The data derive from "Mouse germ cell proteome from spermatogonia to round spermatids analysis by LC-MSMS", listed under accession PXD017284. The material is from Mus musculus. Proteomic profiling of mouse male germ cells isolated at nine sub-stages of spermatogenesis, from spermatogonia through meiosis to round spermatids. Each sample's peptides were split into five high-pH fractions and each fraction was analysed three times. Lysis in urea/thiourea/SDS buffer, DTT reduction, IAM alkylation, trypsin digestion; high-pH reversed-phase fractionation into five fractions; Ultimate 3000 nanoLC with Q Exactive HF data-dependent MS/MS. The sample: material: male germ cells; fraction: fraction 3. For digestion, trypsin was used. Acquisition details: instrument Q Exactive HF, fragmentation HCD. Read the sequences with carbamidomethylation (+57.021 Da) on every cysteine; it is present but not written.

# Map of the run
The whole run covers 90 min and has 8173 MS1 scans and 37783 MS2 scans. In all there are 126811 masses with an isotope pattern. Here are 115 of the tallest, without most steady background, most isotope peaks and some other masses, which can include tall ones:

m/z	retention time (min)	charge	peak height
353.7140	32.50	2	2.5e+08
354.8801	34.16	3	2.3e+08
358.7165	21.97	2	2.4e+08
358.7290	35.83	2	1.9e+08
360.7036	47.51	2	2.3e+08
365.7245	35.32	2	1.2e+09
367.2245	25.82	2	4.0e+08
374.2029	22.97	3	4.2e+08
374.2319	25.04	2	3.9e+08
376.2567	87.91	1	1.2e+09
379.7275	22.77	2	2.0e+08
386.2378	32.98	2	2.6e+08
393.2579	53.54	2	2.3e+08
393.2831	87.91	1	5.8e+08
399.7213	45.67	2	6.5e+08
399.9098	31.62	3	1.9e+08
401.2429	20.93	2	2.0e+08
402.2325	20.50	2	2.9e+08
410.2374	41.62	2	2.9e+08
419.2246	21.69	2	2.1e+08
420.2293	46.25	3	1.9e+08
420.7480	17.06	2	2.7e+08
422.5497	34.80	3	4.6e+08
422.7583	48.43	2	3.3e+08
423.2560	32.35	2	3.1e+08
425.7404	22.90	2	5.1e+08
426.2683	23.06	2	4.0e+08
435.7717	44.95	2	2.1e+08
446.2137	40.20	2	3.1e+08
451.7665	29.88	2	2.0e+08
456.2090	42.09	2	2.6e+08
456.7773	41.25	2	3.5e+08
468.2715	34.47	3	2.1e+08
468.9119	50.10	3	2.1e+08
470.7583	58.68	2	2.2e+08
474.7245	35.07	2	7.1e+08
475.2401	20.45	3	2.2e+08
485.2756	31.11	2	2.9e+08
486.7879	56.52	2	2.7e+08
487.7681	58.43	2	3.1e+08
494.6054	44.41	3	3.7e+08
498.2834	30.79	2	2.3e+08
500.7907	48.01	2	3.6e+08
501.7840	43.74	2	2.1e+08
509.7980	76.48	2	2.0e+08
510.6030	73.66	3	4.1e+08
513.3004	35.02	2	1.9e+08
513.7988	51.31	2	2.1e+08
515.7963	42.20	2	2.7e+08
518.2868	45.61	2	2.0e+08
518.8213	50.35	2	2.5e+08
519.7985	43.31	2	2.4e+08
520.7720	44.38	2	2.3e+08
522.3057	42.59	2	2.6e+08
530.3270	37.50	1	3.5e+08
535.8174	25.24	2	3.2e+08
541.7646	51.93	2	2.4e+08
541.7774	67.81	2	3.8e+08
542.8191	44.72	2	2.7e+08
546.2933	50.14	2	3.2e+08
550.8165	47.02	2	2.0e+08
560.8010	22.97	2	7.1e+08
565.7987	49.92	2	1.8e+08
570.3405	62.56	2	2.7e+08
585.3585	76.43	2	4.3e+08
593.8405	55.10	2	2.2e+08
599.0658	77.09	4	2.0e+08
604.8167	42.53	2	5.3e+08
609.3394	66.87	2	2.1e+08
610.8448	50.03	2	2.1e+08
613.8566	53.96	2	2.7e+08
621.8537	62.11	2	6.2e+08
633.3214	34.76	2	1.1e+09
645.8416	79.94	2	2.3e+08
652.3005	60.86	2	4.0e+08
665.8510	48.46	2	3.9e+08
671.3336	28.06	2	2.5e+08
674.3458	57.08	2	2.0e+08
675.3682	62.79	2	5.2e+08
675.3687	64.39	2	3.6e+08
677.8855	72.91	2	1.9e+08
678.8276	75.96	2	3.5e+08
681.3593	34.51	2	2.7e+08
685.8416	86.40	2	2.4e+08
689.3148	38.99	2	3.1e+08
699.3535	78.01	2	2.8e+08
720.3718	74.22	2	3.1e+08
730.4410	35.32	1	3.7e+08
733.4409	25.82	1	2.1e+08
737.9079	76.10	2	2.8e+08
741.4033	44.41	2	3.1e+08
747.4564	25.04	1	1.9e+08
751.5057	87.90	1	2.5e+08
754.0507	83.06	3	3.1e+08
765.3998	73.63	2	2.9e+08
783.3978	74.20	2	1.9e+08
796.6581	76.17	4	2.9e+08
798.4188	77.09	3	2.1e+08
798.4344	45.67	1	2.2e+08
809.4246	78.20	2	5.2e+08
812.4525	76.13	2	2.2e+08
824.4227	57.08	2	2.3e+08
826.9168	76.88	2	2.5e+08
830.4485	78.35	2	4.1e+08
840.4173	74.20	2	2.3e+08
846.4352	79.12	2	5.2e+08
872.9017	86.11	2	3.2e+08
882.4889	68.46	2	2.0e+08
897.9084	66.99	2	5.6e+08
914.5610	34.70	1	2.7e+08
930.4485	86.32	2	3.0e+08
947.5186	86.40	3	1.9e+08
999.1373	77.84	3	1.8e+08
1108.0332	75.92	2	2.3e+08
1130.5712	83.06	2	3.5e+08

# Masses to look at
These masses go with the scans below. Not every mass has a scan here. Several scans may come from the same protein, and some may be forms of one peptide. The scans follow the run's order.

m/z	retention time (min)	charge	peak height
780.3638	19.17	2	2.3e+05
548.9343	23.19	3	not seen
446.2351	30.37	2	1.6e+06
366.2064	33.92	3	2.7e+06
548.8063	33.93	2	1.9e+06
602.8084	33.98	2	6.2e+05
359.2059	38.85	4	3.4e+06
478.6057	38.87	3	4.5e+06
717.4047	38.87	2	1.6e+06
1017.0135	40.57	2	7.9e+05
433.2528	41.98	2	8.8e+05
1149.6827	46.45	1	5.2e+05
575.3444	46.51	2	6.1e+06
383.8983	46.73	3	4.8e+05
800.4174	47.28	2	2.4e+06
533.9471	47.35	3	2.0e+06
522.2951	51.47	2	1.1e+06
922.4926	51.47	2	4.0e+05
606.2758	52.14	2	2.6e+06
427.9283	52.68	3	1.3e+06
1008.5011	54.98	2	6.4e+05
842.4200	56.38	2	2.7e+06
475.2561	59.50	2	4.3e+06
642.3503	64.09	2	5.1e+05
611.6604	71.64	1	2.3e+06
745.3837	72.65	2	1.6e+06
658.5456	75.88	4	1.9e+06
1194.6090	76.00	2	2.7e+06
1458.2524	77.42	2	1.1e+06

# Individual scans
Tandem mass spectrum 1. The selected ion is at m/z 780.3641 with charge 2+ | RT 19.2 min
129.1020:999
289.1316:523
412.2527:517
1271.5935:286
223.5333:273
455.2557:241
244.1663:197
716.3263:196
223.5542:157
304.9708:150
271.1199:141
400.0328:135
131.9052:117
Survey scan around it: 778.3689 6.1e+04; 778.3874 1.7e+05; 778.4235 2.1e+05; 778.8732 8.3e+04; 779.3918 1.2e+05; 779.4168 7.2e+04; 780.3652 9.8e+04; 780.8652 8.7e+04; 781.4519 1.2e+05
Hits: {"KCPLAETHMNSSGK": "low"}
Identified fragments:
ion	m/z
y12	1271.5935
y13^2	716.3263
b2	289.1316
y1-H2O	129.1020
b2-H2O	271.1199

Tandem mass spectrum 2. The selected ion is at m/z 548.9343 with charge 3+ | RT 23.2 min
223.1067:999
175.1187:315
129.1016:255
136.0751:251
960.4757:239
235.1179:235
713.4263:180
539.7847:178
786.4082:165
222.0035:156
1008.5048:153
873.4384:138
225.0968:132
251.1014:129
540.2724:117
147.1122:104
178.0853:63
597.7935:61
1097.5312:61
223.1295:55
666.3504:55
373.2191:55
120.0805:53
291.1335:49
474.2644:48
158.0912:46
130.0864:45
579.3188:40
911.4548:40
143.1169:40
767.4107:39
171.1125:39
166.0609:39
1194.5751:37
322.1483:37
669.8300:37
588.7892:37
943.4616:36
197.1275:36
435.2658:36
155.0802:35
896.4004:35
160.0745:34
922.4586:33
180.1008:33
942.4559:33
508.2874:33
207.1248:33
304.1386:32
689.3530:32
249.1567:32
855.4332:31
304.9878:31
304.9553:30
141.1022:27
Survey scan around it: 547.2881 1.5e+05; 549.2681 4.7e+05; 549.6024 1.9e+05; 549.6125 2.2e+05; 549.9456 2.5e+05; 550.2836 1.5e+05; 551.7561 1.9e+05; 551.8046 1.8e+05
Hits: {"SYISPHSSPSQTPTR": "high"}
Identified fragments:
ion	m/z
y1	175.1187
y3	373.2191
y4	474.2644
y6	689.3530
y7	786.4082
y8	873.4384
y9	960.4757
y10	1097.5312
y11	1194.5751
y11^2	597.7935
b2	251.1014
y1-NH3	158.0912
y8-H2O	855.4332
y9-H2O	942.4559
y11-H2O^2	588.7892
a2	223.1067
PH-CO internal	207.1248
HS internal	225.0968
PH internal	235.1179
SPH-H2O internal	304.1386
SPH internal	322.1483
imm Y	136.0751
y9-H2O+i	943.4616

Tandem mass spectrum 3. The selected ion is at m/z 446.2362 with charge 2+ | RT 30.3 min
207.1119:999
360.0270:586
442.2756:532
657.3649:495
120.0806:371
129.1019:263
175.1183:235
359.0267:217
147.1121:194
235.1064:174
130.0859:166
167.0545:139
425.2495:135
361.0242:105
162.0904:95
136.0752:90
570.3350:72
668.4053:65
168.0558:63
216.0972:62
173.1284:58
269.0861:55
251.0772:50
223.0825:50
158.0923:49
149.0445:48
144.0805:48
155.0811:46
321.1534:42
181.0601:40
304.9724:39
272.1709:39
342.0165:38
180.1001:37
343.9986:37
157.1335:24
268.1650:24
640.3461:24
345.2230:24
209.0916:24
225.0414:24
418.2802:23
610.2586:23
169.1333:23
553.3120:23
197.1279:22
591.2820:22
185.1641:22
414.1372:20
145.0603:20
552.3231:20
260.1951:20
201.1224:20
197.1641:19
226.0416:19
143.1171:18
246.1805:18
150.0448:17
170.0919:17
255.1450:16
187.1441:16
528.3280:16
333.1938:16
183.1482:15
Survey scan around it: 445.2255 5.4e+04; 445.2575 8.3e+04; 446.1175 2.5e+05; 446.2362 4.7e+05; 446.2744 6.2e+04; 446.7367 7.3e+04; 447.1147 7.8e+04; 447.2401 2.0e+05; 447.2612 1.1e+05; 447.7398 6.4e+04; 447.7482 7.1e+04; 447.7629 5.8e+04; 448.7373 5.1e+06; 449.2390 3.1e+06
Hits: {"SFSQPGLR": "high"}
Identified fragments:
ion	m/z
y1	175.1183
y3	345.2230
y4	442.2756
y5	570.3350
y6	657.3649
b2	235.1064
y1-NH3	158.0923
y4-NH3	425.2495
y5-NH3	553.3120
a2	207.1119
PG internal	155.0811
SQ internal	216.0972
PGL internal	268.1650
imm F	120.0806

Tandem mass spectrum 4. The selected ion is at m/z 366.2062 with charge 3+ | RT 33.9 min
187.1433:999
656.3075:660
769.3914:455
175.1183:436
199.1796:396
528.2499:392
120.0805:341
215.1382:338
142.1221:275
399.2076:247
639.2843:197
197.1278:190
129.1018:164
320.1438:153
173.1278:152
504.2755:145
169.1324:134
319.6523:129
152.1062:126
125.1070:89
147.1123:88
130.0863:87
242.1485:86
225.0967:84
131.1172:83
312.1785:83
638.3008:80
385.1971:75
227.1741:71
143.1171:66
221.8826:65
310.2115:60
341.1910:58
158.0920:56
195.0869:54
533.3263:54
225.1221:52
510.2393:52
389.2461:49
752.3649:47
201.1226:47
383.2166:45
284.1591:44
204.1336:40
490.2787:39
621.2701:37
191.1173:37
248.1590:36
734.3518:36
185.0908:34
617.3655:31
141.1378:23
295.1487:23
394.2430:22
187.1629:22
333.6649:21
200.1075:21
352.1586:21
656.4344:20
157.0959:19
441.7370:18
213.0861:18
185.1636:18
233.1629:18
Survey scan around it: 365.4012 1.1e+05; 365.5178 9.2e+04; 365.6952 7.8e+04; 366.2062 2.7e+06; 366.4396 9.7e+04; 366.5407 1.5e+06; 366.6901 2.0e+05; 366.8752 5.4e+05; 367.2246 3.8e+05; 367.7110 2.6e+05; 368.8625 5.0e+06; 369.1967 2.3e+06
Hits: {"LTLLQESHR": "high"}
Identified fragments:
ion	m/z
y1	175.1183
y2	312.1785
y3	399.2076
y3^2	200.1075
y4	528.2499
y5	656.3075
y6	769.3914
y6^2	385.1971
y7^2	441.7370
b2	215.1382
y1-NH3	158.0920
y2-NH3	295.1487
y4-H2O	510.2393
y5-H2O	638.3008
y5-NH3	639.2843
y5-H2O^2	319.6523
y5-NH3^2	320.1438
y6-NH3	752.3649
b2-H2O	197.1278
b3-H2O	310.2115
a2	187.1433
LL-CO internal	199.1796
SH internal	225.0967
LL internal	227.1741
LQ internal	242.1485

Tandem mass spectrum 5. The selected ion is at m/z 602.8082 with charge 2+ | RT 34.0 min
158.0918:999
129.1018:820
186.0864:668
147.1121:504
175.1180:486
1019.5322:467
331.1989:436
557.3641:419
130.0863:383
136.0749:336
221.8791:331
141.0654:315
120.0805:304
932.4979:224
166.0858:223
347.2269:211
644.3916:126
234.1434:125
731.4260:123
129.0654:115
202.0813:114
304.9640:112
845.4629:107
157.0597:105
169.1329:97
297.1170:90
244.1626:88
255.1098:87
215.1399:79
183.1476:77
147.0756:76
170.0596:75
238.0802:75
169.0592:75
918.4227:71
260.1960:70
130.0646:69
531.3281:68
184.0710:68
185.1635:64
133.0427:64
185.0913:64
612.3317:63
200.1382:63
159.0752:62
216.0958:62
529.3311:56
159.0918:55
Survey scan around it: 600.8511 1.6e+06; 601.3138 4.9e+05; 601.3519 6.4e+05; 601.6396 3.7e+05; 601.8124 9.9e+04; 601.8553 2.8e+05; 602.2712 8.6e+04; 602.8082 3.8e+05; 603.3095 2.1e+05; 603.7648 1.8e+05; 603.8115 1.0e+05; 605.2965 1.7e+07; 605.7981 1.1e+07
Hits: {"NASSNSSPLSLK": "high"}
Identified fragments:
ion	m/z
y1	147.1121
y2	260.1960
y3	347.2269
y5	557.3641
y6	644.3916
y7	731.4260
y8	845.4629
y9	932.4979
y10	1019.5322
b2	186.0864
y1-H2O	129.1018
y1-NH3	130.0863
b2-NH3	169.0592
b3-H2O	255.1098
a2	158.0918
AS-H2O internal	141.0654
AS internal	159.0752
SN-H2O internal	184.0710
SP internal	185.0913
SN internal	202.0813

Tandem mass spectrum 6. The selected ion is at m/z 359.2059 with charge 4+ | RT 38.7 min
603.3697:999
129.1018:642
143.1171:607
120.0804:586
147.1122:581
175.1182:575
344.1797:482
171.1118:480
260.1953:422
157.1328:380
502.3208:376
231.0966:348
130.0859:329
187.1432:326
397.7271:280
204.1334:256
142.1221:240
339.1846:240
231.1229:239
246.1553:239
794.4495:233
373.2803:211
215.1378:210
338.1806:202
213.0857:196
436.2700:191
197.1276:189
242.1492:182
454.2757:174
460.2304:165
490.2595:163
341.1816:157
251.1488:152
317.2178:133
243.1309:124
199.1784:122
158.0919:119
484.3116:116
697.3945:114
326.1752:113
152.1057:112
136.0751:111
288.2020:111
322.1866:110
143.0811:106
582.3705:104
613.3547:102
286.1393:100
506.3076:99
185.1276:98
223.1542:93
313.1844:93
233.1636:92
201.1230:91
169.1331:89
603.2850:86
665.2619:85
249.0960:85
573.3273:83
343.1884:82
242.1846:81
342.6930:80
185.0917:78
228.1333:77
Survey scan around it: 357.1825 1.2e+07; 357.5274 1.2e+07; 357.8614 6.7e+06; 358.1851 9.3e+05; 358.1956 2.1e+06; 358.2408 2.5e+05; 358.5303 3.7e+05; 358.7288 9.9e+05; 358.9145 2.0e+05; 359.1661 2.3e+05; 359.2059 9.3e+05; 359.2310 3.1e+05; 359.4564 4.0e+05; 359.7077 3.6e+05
Hits: {"VAALGLDPDKHLGK": "high"}
Identified fragments:
ion	m/z
y1	147.1122
y2	204.1334
y3	317.2178
y4	454.2757
y5	582.3705
y6	697.3945
y7	794.4495
y7^2	397.7271
b2	171.1118
b3	242.1492
y1-H2O	129.1018
y1-NH3	130.0859
a2	143.1171
GLD internal	286.1393
AALG internal	313.1844
PDK internal	341.1816

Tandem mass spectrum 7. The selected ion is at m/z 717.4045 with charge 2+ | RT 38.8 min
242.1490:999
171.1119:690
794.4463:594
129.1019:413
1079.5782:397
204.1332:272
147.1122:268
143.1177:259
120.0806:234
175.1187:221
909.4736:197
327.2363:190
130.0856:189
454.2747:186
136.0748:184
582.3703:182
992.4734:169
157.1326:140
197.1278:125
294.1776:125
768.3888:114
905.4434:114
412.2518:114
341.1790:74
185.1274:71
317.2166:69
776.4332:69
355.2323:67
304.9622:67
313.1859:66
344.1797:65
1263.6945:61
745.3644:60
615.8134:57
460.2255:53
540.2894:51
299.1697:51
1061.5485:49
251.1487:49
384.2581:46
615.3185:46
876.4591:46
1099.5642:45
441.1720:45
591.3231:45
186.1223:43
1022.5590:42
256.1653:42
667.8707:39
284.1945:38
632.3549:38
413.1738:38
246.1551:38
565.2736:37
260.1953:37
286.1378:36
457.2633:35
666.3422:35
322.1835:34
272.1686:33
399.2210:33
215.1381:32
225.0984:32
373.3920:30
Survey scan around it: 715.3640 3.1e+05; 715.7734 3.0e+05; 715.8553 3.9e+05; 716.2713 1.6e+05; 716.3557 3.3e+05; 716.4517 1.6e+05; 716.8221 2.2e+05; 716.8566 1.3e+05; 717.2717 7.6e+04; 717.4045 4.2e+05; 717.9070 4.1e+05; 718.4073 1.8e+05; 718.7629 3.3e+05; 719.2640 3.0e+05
The same neutral mass as scan 6, at another charge and at about the same time. Shared peaks include scan 6's b2, b3, y1, y2, y3, y4, y5 and y7.
Hits: {"VAALGLDPDKHLGK": "high"}
Identified fragments:
ion	m/z
y1	147.1122
y2	204.1332
y3	317.2166
y4	454.2747
y5	582.3703
y7	794.4463
y8	909.4736
y9	1022.5590
y10	1079.5782
y10^2	540.2894
y12	1263.6945
y12^2	632.3549
y13^2	667.8707
b2	171.1119
b3	242.1490
b4	355.2323
b5	412.2518
y1-H2O	129.1019
y1-NH3	130.0856
y2-H2O	186.1223
y7-H2O	776.4332
a2	143.1177
a4	327.2363
a5	384.2581
AL-CO internal	157.1326
AL internal	185.1274
HL internal	251.1487
AAL internal	256.1653
LGL internal	284.1945
GLD internal	286.1378
AALG internal	313.1859
PDK internal	341.1790
LGLD internal	399.2210
PDKHL internal	591.3231

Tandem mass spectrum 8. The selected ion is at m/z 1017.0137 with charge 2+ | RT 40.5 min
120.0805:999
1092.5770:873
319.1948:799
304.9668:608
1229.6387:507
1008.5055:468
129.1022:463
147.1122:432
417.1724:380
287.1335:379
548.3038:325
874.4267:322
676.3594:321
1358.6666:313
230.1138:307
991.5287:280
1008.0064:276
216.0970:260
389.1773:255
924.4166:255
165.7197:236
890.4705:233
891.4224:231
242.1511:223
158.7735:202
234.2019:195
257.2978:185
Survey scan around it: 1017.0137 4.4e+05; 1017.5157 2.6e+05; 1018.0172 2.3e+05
Hits: {"QSAFLQEHTTTLQTQTAK": "high"}
Identified fragments:
ion	m/z
y1	147.1122
y3	319.1948
y5	548.3038
y6	676.3594
y9	991.5287
y10	1092.5770
y11	1229.6387
y12	1358.6666
b2	216.0970
b3	287.1335
y1-H2O	129.1022
b4-NH3	417.1724
b8-NH3	924.4166
parent-H2O^2	1008.0064
parent-NH3^2	1008.5055
QT internal	230.1138
imm F	120.0805

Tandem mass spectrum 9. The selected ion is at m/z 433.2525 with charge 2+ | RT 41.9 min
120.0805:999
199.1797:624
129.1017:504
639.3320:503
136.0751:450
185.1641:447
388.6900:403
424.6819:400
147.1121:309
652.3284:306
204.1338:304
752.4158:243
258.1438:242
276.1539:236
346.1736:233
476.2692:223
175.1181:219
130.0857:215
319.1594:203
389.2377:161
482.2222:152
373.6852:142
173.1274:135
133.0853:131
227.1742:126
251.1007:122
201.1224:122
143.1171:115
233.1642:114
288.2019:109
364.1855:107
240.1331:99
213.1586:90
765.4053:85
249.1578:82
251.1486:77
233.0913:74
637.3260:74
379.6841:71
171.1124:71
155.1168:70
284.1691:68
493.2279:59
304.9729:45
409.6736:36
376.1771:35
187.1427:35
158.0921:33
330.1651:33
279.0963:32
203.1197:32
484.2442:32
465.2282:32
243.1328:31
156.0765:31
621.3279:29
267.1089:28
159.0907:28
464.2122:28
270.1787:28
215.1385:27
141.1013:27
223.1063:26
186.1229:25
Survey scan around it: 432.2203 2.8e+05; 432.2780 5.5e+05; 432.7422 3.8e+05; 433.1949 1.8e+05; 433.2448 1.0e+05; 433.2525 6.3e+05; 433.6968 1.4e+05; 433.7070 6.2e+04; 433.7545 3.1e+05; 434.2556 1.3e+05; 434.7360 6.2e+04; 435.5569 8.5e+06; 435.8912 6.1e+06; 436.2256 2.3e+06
Hits: {"ILYSLEK": "high"}
Identified fragments:
ion	m/z
y1	147.1121
y2	276.1539
y3	389.2377
y4	476.2692
y5	639.3320
y6	752.4158
b2	227.1742
y1-H2O	129.1017
y1-NH3	130.0857
y2-H2O	258.1438
a2	199.1797
SLE internal	330.1651
LYS-H2O internal	346.1736
LYS internal	364.1855
YSLE internal	493.2279
imm Y	136.0751

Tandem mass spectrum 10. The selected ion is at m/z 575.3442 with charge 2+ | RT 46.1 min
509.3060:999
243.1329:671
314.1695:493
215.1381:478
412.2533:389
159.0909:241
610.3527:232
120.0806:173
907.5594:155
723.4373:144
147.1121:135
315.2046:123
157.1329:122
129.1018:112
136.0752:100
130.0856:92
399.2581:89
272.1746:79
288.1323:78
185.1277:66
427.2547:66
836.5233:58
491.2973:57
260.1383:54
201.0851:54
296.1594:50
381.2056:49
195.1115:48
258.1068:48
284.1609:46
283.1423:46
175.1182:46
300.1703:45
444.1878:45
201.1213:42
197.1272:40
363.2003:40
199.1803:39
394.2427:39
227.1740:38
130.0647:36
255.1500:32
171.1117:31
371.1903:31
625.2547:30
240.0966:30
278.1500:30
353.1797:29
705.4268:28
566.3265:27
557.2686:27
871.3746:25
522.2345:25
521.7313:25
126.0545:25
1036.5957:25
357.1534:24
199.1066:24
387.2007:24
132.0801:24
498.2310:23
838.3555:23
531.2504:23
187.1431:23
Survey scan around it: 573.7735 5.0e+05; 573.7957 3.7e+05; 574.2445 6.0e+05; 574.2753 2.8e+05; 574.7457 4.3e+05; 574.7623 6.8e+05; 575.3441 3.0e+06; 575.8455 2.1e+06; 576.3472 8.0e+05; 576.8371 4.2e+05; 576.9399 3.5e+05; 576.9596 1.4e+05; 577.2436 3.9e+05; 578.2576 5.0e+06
Hits: {"LEAIITPPPAK": "high"}
Identified fragments:
ion	m/z
y1	147.1121
y3	315.2046
y4	412.2533
y5	509.3060
y6	610.3527
y7	723.4373
y8	836.5233
y9	907.5594
y10	1036.5957
b2	243.1329
b3	314.1695
b4	427.2547
y1-H2O	129.1018
y1-NH3	130.0856
y2-NH3	201.1213
y4-H2O	394.2427
y7-H2O	705.4268
b3-H2O	296.1594
a2	215.1381
a4	399.2581
AI-CO internal	157.1329
TP-CO internal	171.1117
AI internal	185.1277
PP internal	195.1115
TP internal	199.1066
II-CO internal	199.1803
EA internal	201.0851
II internal	227.1740
PPPA internal	363.2003

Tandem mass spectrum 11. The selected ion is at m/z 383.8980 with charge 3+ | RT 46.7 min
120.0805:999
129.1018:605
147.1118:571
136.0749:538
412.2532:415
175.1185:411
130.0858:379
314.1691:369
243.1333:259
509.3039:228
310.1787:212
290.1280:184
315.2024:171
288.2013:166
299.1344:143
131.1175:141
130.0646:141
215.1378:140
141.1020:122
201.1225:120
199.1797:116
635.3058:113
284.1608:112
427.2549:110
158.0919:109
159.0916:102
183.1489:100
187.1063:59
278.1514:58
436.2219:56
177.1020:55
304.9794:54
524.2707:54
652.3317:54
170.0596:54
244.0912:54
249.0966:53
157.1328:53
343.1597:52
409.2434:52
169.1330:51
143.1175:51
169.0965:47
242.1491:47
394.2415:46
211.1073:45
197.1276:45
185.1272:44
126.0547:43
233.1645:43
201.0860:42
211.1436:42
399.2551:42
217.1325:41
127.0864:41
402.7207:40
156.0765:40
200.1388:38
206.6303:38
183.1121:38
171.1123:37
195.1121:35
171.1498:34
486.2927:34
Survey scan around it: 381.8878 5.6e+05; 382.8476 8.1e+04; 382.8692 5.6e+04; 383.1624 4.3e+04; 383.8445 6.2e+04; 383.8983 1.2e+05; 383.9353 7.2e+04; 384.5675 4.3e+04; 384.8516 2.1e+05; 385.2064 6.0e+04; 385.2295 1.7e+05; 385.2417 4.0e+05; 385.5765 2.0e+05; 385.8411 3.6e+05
Same neutral mass as scan 10, at another charge. Recurring here: scan 10's b2, b3, b4, y1, y3, y4 and y5.
Hits: {"LEAIITPPPAK": "high"}
Identified fragments:
ion	m/z
y1	147.1118
y3	315.2024
y4	412.2532
y4^2	206.6303
y5	509.3039
b2	243.1333
b3	314.1691
b4	427.2549
y1-H2O	129.1018
y1-NH3	130.0858
y2-H2O	200.1388
y2-NH3	201.1225
y4-H2O	394.2415
b4-H2O	409.2434
a2	215.1378
a4	399.2551

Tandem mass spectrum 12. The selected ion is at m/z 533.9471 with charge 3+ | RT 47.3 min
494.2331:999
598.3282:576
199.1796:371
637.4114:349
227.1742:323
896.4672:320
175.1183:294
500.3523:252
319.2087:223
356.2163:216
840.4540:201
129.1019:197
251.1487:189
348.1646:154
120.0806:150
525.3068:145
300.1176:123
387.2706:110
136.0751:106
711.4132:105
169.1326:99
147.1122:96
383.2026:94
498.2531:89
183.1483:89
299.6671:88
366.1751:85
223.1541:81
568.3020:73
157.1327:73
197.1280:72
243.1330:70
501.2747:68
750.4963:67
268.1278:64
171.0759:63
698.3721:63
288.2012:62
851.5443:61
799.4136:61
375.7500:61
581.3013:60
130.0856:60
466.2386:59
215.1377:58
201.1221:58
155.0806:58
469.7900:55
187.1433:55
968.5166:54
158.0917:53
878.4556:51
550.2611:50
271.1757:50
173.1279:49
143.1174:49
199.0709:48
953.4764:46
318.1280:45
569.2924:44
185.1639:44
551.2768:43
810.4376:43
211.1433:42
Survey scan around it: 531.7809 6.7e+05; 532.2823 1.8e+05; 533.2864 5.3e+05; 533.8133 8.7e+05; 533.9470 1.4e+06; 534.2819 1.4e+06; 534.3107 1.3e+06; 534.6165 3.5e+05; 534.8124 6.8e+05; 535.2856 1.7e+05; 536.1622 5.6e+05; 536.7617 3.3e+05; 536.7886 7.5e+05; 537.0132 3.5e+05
Hits: {"HLDQPLPTSISTYK": "high"}
Identified fragments:
ion	m/z
y1	147.1122
y4	498.2531
y6	698.3721
y7	799.4136
y8	896.4672
b2	251.1487
b3	366.1751
b4	494.2331
y1-H2O	129.1019
y1-NH3	130.0856
y8-H2O	878.4556
b3-H2O	348.1646
a2	223.1541
a4	466.2386
imm Y	136.0751
Probably co-isolated: LLEIPPQTR, charge 2, m/z 533.81; its peaks: y1 175.1183, b2 227.1742, b3 356.2163, y4 501.2747, y5 598.3282, y6 711.4132, y7 840.4540

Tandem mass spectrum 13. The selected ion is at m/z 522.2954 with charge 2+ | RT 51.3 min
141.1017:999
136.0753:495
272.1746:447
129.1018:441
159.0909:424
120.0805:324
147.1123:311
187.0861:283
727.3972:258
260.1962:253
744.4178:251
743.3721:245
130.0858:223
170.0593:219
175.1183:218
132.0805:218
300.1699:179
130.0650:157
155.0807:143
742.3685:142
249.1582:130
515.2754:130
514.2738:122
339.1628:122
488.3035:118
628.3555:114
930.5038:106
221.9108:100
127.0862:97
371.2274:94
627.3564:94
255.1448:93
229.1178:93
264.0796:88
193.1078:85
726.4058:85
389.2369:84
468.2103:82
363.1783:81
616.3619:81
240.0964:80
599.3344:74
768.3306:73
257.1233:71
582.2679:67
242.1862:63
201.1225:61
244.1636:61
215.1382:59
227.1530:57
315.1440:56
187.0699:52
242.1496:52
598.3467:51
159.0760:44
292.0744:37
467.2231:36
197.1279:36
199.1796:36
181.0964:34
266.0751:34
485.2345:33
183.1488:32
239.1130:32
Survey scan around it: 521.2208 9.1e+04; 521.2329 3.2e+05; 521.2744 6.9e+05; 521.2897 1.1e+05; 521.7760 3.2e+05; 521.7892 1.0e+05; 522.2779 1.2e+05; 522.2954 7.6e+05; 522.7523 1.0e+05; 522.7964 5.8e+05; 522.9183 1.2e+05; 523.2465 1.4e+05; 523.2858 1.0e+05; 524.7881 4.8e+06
Hits: {"LWQQVELK": "high"}
Identified fragments:
ion	m/z
y1	147.1123
y2	260.1962
y3	389.2369
y4	488.3035
y5	616.3619
y6	744.4178
y7	930.5038
b2	300.1699
y1-H2O	129.1018
y1-NH3	130.0858
y2-H2O	242.1862
y3-H2O	371.2274
y5-H2O	598.3467
y5-NH3	599.3344
y6-H2O	726.4058
y6-NH3	727.3972
a2	272.1746
QQVE internal	485.2345
imm W	159.0909

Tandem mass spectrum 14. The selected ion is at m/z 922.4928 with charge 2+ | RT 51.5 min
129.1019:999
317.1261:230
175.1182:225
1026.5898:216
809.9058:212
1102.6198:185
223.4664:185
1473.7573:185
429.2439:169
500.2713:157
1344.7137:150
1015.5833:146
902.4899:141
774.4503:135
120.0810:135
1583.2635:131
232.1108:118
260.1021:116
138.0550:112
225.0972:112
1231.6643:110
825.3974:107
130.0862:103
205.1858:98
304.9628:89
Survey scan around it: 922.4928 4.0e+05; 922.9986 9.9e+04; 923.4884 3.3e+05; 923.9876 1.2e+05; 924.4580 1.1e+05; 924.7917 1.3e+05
Hits: {"LEKENQSLQSTIQGLR": "fairly high"}
Identified fragments:
ion	m/z
y1	175.1182
y7	774.4503
y8	902.4899
y9	1015.5833
y10	1102.6198
y12	1344.7137
y13	1473.7573
b4	500.2713

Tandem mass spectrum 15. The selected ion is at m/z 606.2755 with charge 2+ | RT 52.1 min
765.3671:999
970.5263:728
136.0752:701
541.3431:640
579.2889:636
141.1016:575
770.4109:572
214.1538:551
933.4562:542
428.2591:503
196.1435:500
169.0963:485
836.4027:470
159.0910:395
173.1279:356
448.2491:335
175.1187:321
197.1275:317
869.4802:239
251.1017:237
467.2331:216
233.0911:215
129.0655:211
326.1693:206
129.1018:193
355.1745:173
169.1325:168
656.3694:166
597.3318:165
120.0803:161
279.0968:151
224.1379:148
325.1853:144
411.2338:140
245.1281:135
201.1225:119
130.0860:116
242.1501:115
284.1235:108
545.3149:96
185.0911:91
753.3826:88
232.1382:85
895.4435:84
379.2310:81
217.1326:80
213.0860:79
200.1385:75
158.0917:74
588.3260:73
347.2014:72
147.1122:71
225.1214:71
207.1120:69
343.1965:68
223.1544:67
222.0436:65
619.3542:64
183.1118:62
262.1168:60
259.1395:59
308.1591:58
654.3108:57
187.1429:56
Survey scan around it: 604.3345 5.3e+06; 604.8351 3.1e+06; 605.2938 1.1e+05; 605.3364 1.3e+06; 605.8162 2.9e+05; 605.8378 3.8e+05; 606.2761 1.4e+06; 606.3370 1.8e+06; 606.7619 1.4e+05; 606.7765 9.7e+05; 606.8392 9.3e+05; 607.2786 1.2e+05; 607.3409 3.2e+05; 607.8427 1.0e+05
Hits: {"YDPAWMTATR": "high"}
Identified fragments:
ion	m/z
y1	175.1187
y3	347.2014
y4	448.2491
y5	579.2889
y6	765.3671
y7	836.4027
y8	933.4562
y8^2	467.2331
b2	279.0968
y1-NH3	158.0917
y2-NH3	259.1395
a2	251.1017
DPA internal	284.1235
PAW internal	355.1745
imm Y	136.0752
imm W	159.0910

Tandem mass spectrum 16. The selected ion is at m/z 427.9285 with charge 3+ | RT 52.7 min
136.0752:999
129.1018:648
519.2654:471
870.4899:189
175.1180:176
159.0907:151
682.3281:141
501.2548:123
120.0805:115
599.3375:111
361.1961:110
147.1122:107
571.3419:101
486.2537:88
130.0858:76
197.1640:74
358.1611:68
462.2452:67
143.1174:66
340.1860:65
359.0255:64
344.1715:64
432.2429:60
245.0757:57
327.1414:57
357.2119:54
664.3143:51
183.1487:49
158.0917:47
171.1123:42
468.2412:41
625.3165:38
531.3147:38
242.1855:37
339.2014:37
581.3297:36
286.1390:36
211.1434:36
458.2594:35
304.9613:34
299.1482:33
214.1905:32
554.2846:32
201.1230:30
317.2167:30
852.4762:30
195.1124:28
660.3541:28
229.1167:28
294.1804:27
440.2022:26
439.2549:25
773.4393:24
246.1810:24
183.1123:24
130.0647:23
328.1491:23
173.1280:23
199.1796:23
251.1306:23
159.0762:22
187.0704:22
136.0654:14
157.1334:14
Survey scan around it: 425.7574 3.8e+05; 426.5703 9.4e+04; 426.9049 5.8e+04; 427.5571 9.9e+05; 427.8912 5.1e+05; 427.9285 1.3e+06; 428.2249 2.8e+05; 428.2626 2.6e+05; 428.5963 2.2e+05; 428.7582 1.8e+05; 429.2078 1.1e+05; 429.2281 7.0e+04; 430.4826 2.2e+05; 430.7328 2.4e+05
Hits: {"LGLKPLEVN(+0.98)AVK": "fairly high"}
Identified fragments:
ion	m/z
y1	147.1122
y2	246.1810
y3	317.2167
y4	432.2429
y5	531.3147
y6	660.3541
y7	773.4393
y8	870.4899
b2	171.1123
y1-H2O	129.1018
y1-NH3	130.0858
y8-H2O	852.4762
a2	143.1174

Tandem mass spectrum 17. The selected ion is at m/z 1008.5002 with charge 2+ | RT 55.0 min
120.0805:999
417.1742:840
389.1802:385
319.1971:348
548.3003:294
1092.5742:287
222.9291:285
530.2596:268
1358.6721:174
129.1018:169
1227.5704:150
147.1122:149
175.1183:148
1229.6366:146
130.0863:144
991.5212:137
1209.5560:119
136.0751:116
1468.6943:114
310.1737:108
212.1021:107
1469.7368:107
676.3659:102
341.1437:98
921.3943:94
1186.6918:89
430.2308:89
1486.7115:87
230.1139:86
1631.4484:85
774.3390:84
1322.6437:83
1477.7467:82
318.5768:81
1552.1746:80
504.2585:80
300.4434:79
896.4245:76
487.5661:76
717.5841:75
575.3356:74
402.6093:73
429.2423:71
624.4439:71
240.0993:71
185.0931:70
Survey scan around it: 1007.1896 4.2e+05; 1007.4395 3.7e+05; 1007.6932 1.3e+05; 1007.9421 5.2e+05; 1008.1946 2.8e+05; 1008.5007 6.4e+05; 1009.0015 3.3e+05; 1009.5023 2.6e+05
Relative to scan 8, the neutral mass is about 17.03 Da lighter. The peaks in common include that scan's y1, y3, y5, y6, y9, y10, y11 and y12.
Hits: {"(-17.03)-QSAFLQEHTTTLQTQTAK": "high"}
Identified fragments:
ion	m/z
y1	147.1122
y3	319.1971
y5	548.3003
y6	676.3659
y9	991.5212
y10	1092.5742
y11	1229.6366
y12	1358.6721
y13	1486.7115
b4	417.1742
b5	530.2596
b11	1227.5704
b13	1468.6943
y1-H2O	129.1018
y1-NH3	130.0863
y4-H2O	429.2423
y4-NH3	430.2308
y13-NH3	1469.7368
b11-H2O	1209.5560
b12-H2O	1322.6437
a4	389.1802
QT-H2O internal	212.1021
QT internal	230.1139
imm F	120.0805

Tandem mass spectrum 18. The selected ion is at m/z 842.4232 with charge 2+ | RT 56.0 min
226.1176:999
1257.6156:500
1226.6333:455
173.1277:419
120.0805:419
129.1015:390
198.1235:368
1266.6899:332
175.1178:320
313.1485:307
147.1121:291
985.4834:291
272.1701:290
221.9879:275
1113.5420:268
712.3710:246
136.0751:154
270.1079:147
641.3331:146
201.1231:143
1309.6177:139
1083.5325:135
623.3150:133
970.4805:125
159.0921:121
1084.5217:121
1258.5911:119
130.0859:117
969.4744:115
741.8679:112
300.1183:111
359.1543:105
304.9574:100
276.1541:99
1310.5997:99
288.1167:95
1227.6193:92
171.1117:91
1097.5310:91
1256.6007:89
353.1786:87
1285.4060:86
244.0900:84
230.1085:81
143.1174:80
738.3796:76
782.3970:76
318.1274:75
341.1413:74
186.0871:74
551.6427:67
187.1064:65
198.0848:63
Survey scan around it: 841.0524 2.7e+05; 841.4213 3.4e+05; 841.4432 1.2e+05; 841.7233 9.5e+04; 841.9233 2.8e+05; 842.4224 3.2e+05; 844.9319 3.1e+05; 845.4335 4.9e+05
Hits: {"GETAVLQCIAGGSPAPR": "high"}
Identified fragments:
ion	m/z
y1	175.1178
y2	272.1701
y7	641.3331
y8	712.3710
y10	985.4834
y11	1113.5420
y12	1226.6333
b3	288.1167
b4	359.1543
b3-H2O	270.1079
b4-H2O	341.1413
AGG internal	186.0871
GSPA internal	313.1485
SPAP internal	353.1786

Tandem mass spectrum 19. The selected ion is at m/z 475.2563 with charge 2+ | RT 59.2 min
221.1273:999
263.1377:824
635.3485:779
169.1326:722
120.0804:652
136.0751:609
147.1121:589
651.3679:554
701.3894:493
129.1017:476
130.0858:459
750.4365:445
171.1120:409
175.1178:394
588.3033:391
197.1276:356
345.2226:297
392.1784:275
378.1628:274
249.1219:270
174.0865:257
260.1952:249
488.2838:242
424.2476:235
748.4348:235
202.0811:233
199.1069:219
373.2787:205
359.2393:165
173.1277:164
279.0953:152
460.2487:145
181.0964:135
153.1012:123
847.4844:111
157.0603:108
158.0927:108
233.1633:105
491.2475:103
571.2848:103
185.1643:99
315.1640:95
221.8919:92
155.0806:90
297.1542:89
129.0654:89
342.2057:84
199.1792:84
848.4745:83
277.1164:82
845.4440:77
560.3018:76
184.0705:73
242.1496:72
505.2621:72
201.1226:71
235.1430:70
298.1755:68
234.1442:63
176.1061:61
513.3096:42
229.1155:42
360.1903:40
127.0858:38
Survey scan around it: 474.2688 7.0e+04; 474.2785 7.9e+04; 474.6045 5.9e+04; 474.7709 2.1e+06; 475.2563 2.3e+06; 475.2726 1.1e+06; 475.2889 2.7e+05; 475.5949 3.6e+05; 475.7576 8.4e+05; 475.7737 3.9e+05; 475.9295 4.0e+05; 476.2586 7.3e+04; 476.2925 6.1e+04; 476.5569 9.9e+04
Hits: {"NSIFELAR": "medium"}
Identified fragments:
ion	m/z
y1	175.1178
y3	359.2393
y4	488.2838
y5	635.3485
y6	748.4348
b2	202.0811
b3	315.1640
y1-NH3	158.0927
b2-H2O	184.0705
b3-H2O	297.1542
a2	174.0865
imm F	120.0804
Probably co-isolated: TPVYDLLK, charge 2, m/z 474.77; its peaks: y1 147.1121, b2 199.1069, y2 260.1952, b3 298.1755, y3 373.2787, y5 651.3679, y6 750.4365, y7 847.4844

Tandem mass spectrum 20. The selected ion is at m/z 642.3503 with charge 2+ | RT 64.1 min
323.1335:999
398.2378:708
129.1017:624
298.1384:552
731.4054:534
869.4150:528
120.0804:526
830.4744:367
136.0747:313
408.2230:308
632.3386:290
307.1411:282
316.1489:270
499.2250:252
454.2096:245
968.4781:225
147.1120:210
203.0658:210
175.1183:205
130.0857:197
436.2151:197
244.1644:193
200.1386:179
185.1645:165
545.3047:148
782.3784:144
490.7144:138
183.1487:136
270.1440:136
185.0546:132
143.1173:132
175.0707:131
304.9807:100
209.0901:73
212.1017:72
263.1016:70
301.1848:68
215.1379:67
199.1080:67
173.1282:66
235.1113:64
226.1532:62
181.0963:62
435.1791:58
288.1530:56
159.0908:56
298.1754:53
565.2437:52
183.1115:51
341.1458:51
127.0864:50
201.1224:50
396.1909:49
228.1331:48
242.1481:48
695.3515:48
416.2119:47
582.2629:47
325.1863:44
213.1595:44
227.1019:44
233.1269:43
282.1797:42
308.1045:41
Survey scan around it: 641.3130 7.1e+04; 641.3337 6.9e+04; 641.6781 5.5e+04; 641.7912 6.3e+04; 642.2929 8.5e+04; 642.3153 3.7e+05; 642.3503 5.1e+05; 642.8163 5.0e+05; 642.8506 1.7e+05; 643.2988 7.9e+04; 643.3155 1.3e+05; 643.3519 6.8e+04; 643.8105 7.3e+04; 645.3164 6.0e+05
Hits: {"EPNLVVSFPGPK": "high"}
Identified fragments:
ion	m/z
y1	147.1120
y2	244.1644
y3	301.1848
y4	398.2378
y5	545.3047
y6	632.3386
y7	731.4054
y8	830.4744
b2	227.1019
b3	341.1458
y1-H2O	129.1017
y1-NH3	130.0857
y2-H2O	226.1532
b2-H2O	209.0901
b3-H2O	323.1335
b4-H2O	436.2151
a2	199.1080
LV-CO internal	185.1645
NL-CO internal	200.1386
PN internal	212.1017
LV internal	213.1595
NL internal	228.1331
PNL internal	325.1863
imm F	120.0804
Probably co-isolated: DSLVSSLQFCK, charge 2, m/z 642.31; its peaks: b2 203.0658, y2 307.1411, b3 316.1489, y3 454.2096, y5 695.3515, y6 782.3784, y7 869.4150, y8 968.4781

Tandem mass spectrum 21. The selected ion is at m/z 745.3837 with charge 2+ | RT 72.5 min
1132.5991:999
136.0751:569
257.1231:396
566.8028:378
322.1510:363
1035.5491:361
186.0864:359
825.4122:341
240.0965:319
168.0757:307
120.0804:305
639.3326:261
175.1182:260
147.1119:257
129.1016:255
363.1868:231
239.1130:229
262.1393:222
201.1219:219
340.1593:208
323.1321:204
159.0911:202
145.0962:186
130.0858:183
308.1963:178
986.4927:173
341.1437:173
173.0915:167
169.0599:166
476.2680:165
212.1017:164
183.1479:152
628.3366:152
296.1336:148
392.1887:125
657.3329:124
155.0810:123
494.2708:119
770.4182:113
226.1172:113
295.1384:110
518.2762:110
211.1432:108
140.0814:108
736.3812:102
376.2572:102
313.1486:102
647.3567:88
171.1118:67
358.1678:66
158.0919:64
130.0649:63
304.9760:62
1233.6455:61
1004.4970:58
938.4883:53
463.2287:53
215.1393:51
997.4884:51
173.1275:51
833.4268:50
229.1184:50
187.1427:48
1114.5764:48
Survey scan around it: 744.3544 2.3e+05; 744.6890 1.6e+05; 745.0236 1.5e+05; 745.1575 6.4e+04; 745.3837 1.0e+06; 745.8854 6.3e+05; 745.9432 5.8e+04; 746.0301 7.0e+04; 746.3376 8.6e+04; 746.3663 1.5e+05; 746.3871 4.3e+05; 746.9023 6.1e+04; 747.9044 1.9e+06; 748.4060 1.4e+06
Hits: {"QGATPPIWYLTDK": "high"}
Identified fragments:
ion	m/z
y1	147.1119
y2	262.1393
y3	363.1868
y4	476.2680
y5	639.3326
y6	825.4122
y7	938.4883
y8	1035.5491
y8^2	518.2762
y9	1132.5991
y9^2	566.8028
y10	1233.6455
b2	186.0864
b3	257.1231
b4	358.1678
y1-H2O	129.1016
y1-NH3	130.0858
y9-H2O	1114.5764
b2-H2O	168.0757
b2-NH3	169.0599
b3-H2O	239.1130
b3-NH3	240.0965
b4-H2O	340.1593
b4-NH3	341.1437
b8-H2O	833.4268
a2	158.0919
parent-H2O^2	736.3812
AT-CO internal	145.0962
AT-H2O internal	155.0810
AT internal	173.0915
PI-CO internal	183.1479
LT-CO internal	187.1427
PI internal	211.1432
LT internal	215.1393
PPI internal	308.1963
IWY internal	463.2287
PPIW internal	494.2708
PPIWY internal	657.3329
PPIWYL internal	770.4182
imm Y	136.0751
imm W	159.0911

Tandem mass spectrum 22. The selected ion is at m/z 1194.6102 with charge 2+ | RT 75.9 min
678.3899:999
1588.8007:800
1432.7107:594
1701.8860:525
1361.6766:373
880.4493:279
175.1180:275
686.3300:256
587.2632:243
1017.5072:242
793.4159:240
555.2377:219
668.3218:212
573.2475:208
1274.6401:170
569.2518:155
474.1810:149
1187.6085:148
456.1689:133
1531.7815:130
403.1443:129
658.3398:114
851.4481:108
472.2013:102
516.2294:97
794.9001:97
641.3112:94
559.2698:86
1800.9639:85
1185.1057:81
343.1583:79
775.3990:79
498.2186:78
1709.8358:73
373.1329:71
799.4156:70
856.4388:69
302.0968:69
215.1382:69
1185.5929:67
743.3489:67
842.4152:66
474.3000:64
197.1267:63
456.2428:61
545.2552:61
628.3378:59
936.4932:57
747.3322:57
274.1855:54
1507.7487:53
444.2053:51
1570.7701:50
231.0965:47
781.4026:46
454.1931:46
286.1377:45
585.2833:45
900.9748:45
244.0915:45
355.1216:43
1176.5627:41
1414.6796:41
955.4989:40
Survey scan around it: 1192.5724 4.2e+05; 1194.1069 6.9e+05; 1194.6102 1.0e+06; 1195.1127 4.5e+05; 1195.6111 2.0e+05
Hits: {"ITEGDAVIGVASSGLHSN(+0.98)GFSLVR selected as M+1": "fairly high"}
Identified fragments:
ion	m/z
y1	175.1180
y2	274.1855
y4	474.3000
y6	678.3899
y7	793.4159
y8	880.4493
y9	1017.5072
y11	1187.6085
y12	1274.6401
y13	1361.6766
y14	1432.7107
y15	1531.7815
y16	1588.8007
y16^2	794.9001
y17	1701.8860
y17^2	851.4481
y18	1800.9639
y18^2	900.9748
y19^2	936.4932
b2	215.1382
b5	516.2294
b6	587.2632
b7	686.3300
b8	799.4156
b9	856.4388
b10	955.4989
b18	1709.8358
y7-H2O	775.3990
y16-H2O	1570.7701
b2-H2O	197.1267
b5-H2O	498.2186
b6-H2O	569.2518
b7-H2O	668.3218
b8-H2O	781.4026
a6	559.2698
a7	658.3398
parent-H2O^2	1185.1057
parent-NH3^2	1185.5929
TE internal	231.0965
GDA internal	244.0915
DAV internal	286.1377
EGD internal	302.0968
GDAV internal	343.1583
EGDA internal	373.1329
TEGD internal	403.1443

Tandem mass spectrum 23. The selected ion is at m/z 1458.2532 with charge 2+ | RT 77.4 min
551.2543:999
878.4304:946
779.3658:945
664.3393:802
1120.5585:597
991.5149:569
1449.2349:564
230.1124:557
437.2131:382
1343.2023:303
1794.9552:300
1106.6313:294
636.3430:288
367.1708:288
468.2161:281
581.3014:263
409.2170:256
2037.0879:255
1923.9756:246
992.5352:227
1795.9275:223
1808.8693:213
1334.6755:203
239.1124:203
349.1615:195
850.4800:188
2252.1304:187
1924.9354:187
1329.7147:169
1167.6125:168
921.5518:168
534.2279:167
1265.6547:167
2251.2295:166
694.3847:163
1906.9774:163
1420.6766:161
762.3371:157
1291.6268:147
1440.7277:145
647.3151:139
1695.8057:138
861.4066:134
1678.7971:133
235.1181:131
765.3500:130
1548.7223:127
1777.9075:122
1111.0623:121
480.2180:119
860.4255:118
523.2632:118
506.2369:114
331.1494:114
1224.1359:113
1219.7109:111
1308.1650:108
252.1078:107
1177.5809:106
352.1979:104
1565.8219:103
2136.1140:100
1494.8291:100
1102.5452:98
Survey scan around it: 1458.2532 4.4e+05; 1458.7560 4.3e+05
Hits: {"LGEHNIN(+0.98)VLEGNEQFIDAANIIKHPK selected as M+1": "fairly high"}
Identified fragments:
ion	m/z
y10	1106.6313
y11	1219.7109
y13	1494.8291
y16	1794.9552
y17	1923.9756
y18	2037.0879
y19	2136.1140
y23^2	1308.1650
b4	437.2131
b5	551.2543
b6	664.3393
b7	779.3658
b8	878.4304
b9	991.5149
b10	1120.5585
b11	1177.5809
b12	1291.6268
b13	1420.6766
b14	1548.7223
b15	1695.8057
b16	1808.8693
y16-NH3	1777.9075
y17-NH3	1906.9774
b5-NH3	534.2279
b6-NH3	647.3151
b7-NH3	762.3371
b8-H2O	860.4255
b8-NH3	861.4066
b10-H2O	1102.5452
b15-NH3	1678.7971
a4	409.2170
a5	523.2632
a6	636.3430
parent-NH3^2	1449.2349
HP internal	235.1181
HN internal	252.1078
HNIN(+0.98) internal	480.2180

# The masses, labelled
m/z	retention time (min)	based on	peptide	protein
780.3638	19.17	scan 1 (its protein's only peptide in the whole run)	KCPLAETHMNSSGK (uncertain)	Lrrc42, if the peptide is right (rests on one peptide)
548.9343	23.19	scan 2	SYISPHSSPSQTPTR	a variant or close relative of Atg2b
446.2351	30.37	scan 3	SFSQPGLR	Tbc1d1
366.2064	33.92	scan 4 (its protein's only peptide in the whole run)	LTLLQESHR	Gcfc2 (rests on one peptide)
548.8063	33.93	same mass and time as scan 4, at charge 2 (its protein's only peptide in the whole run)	LTLLQESHR	Gcfc2 (rests on one peptide)
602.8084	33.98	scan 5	NASSNSSPLSLK	Ccdc88c
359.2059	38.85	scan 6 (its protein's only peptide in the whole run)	VAALGLDPDKHLGK	Dph6 (rests on one peptide)
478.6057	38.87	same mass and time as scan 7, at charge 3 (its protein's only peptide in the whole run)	VAALGLDPDKHLGK	Dph6 (rests on one peptide)
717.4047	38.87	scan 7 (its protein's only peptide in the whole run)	VAALGLDPDKHLGK	Dph6 (rests on one peptide)
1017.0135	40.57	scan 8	QSAFLQEHTTTLQTQTAK	Ccdc88c
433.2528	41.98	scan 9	ILYSLEK	Adar
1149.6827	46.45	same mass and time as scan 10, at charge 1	LEAIITPPPAK	Macroh2a1
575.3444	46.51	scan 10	LEAIITPPPAK	Macroh2a1
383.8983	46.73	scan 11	LEAIITPPPAK	Macroh2a1
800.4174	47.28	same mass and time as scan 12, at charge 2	HLDQPLPTSISTYK	Xpc
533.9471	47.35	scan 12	HLDQPLPTSISTYK	Xpc
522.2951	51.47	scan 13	LWQQVELK	Ccdc88c
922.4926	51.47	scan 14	LEKENQSLQSTIQGLR	Ccdc88c
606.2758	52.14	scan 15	YDPAWMTATR	Xpc
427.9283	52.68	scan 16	LGLKPLEVN(+0.98)AVK	Sart1
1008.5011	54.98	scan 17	(-17.03)-QSAFLQEHTTTLQTQTAK	Ccdc88c
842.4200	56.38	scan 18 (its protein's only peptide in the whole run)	GETAVLQCIAGGSPAPR	Lrig2 (rests on one peptide)
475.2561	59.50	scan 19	NSIFELAR (uncertain)	Adar, if the peptide is right
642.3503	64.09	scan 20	EPNLVVSFPGPK	Atg2b
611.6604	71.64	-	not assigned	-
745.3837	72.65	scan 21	QGATPPIWYLTDK	Adar
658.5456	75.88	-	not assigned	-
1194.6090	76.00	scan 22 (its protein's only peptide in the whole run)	ITEGDAVIGVASSGLHSN(+0.98)GFSLVR selected as M+1	Gart (rests on one peptide)
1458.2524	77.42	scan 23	LGEHNIN(+0.98)VLEGNEQFIDAANIIKHPK selected as M+1	Try10

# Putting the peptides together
- Scans 2 and 20: 2 peptides of Autophagy-related protein 2 homolog B (Atg2b, Q80XK6) or of its close relatives.
- Scans 5, 8, 13, 14 and 17: 4 peptides of Protein Daple (Ccdc88c, Q6VGS5). These scans cover residues 468-483, 841-848, 1091-1108 and 1569-1580 of its 2009 residues.
- Scans 9 and 21: 2 peptides of Double-stranded RNA-specific adenosine deaminase (Adar, Q99MU3). These scans cover residues 177-183 and 299-311 of its 1178 residues. Scan 19 may belong here too.
- Scans 12 and 15: 2 peptides of DNA repair protein complementing XP-C cells homolog (Xpc, P51612). These scans cover residues 578-587 and 622-635 of its 930 residues.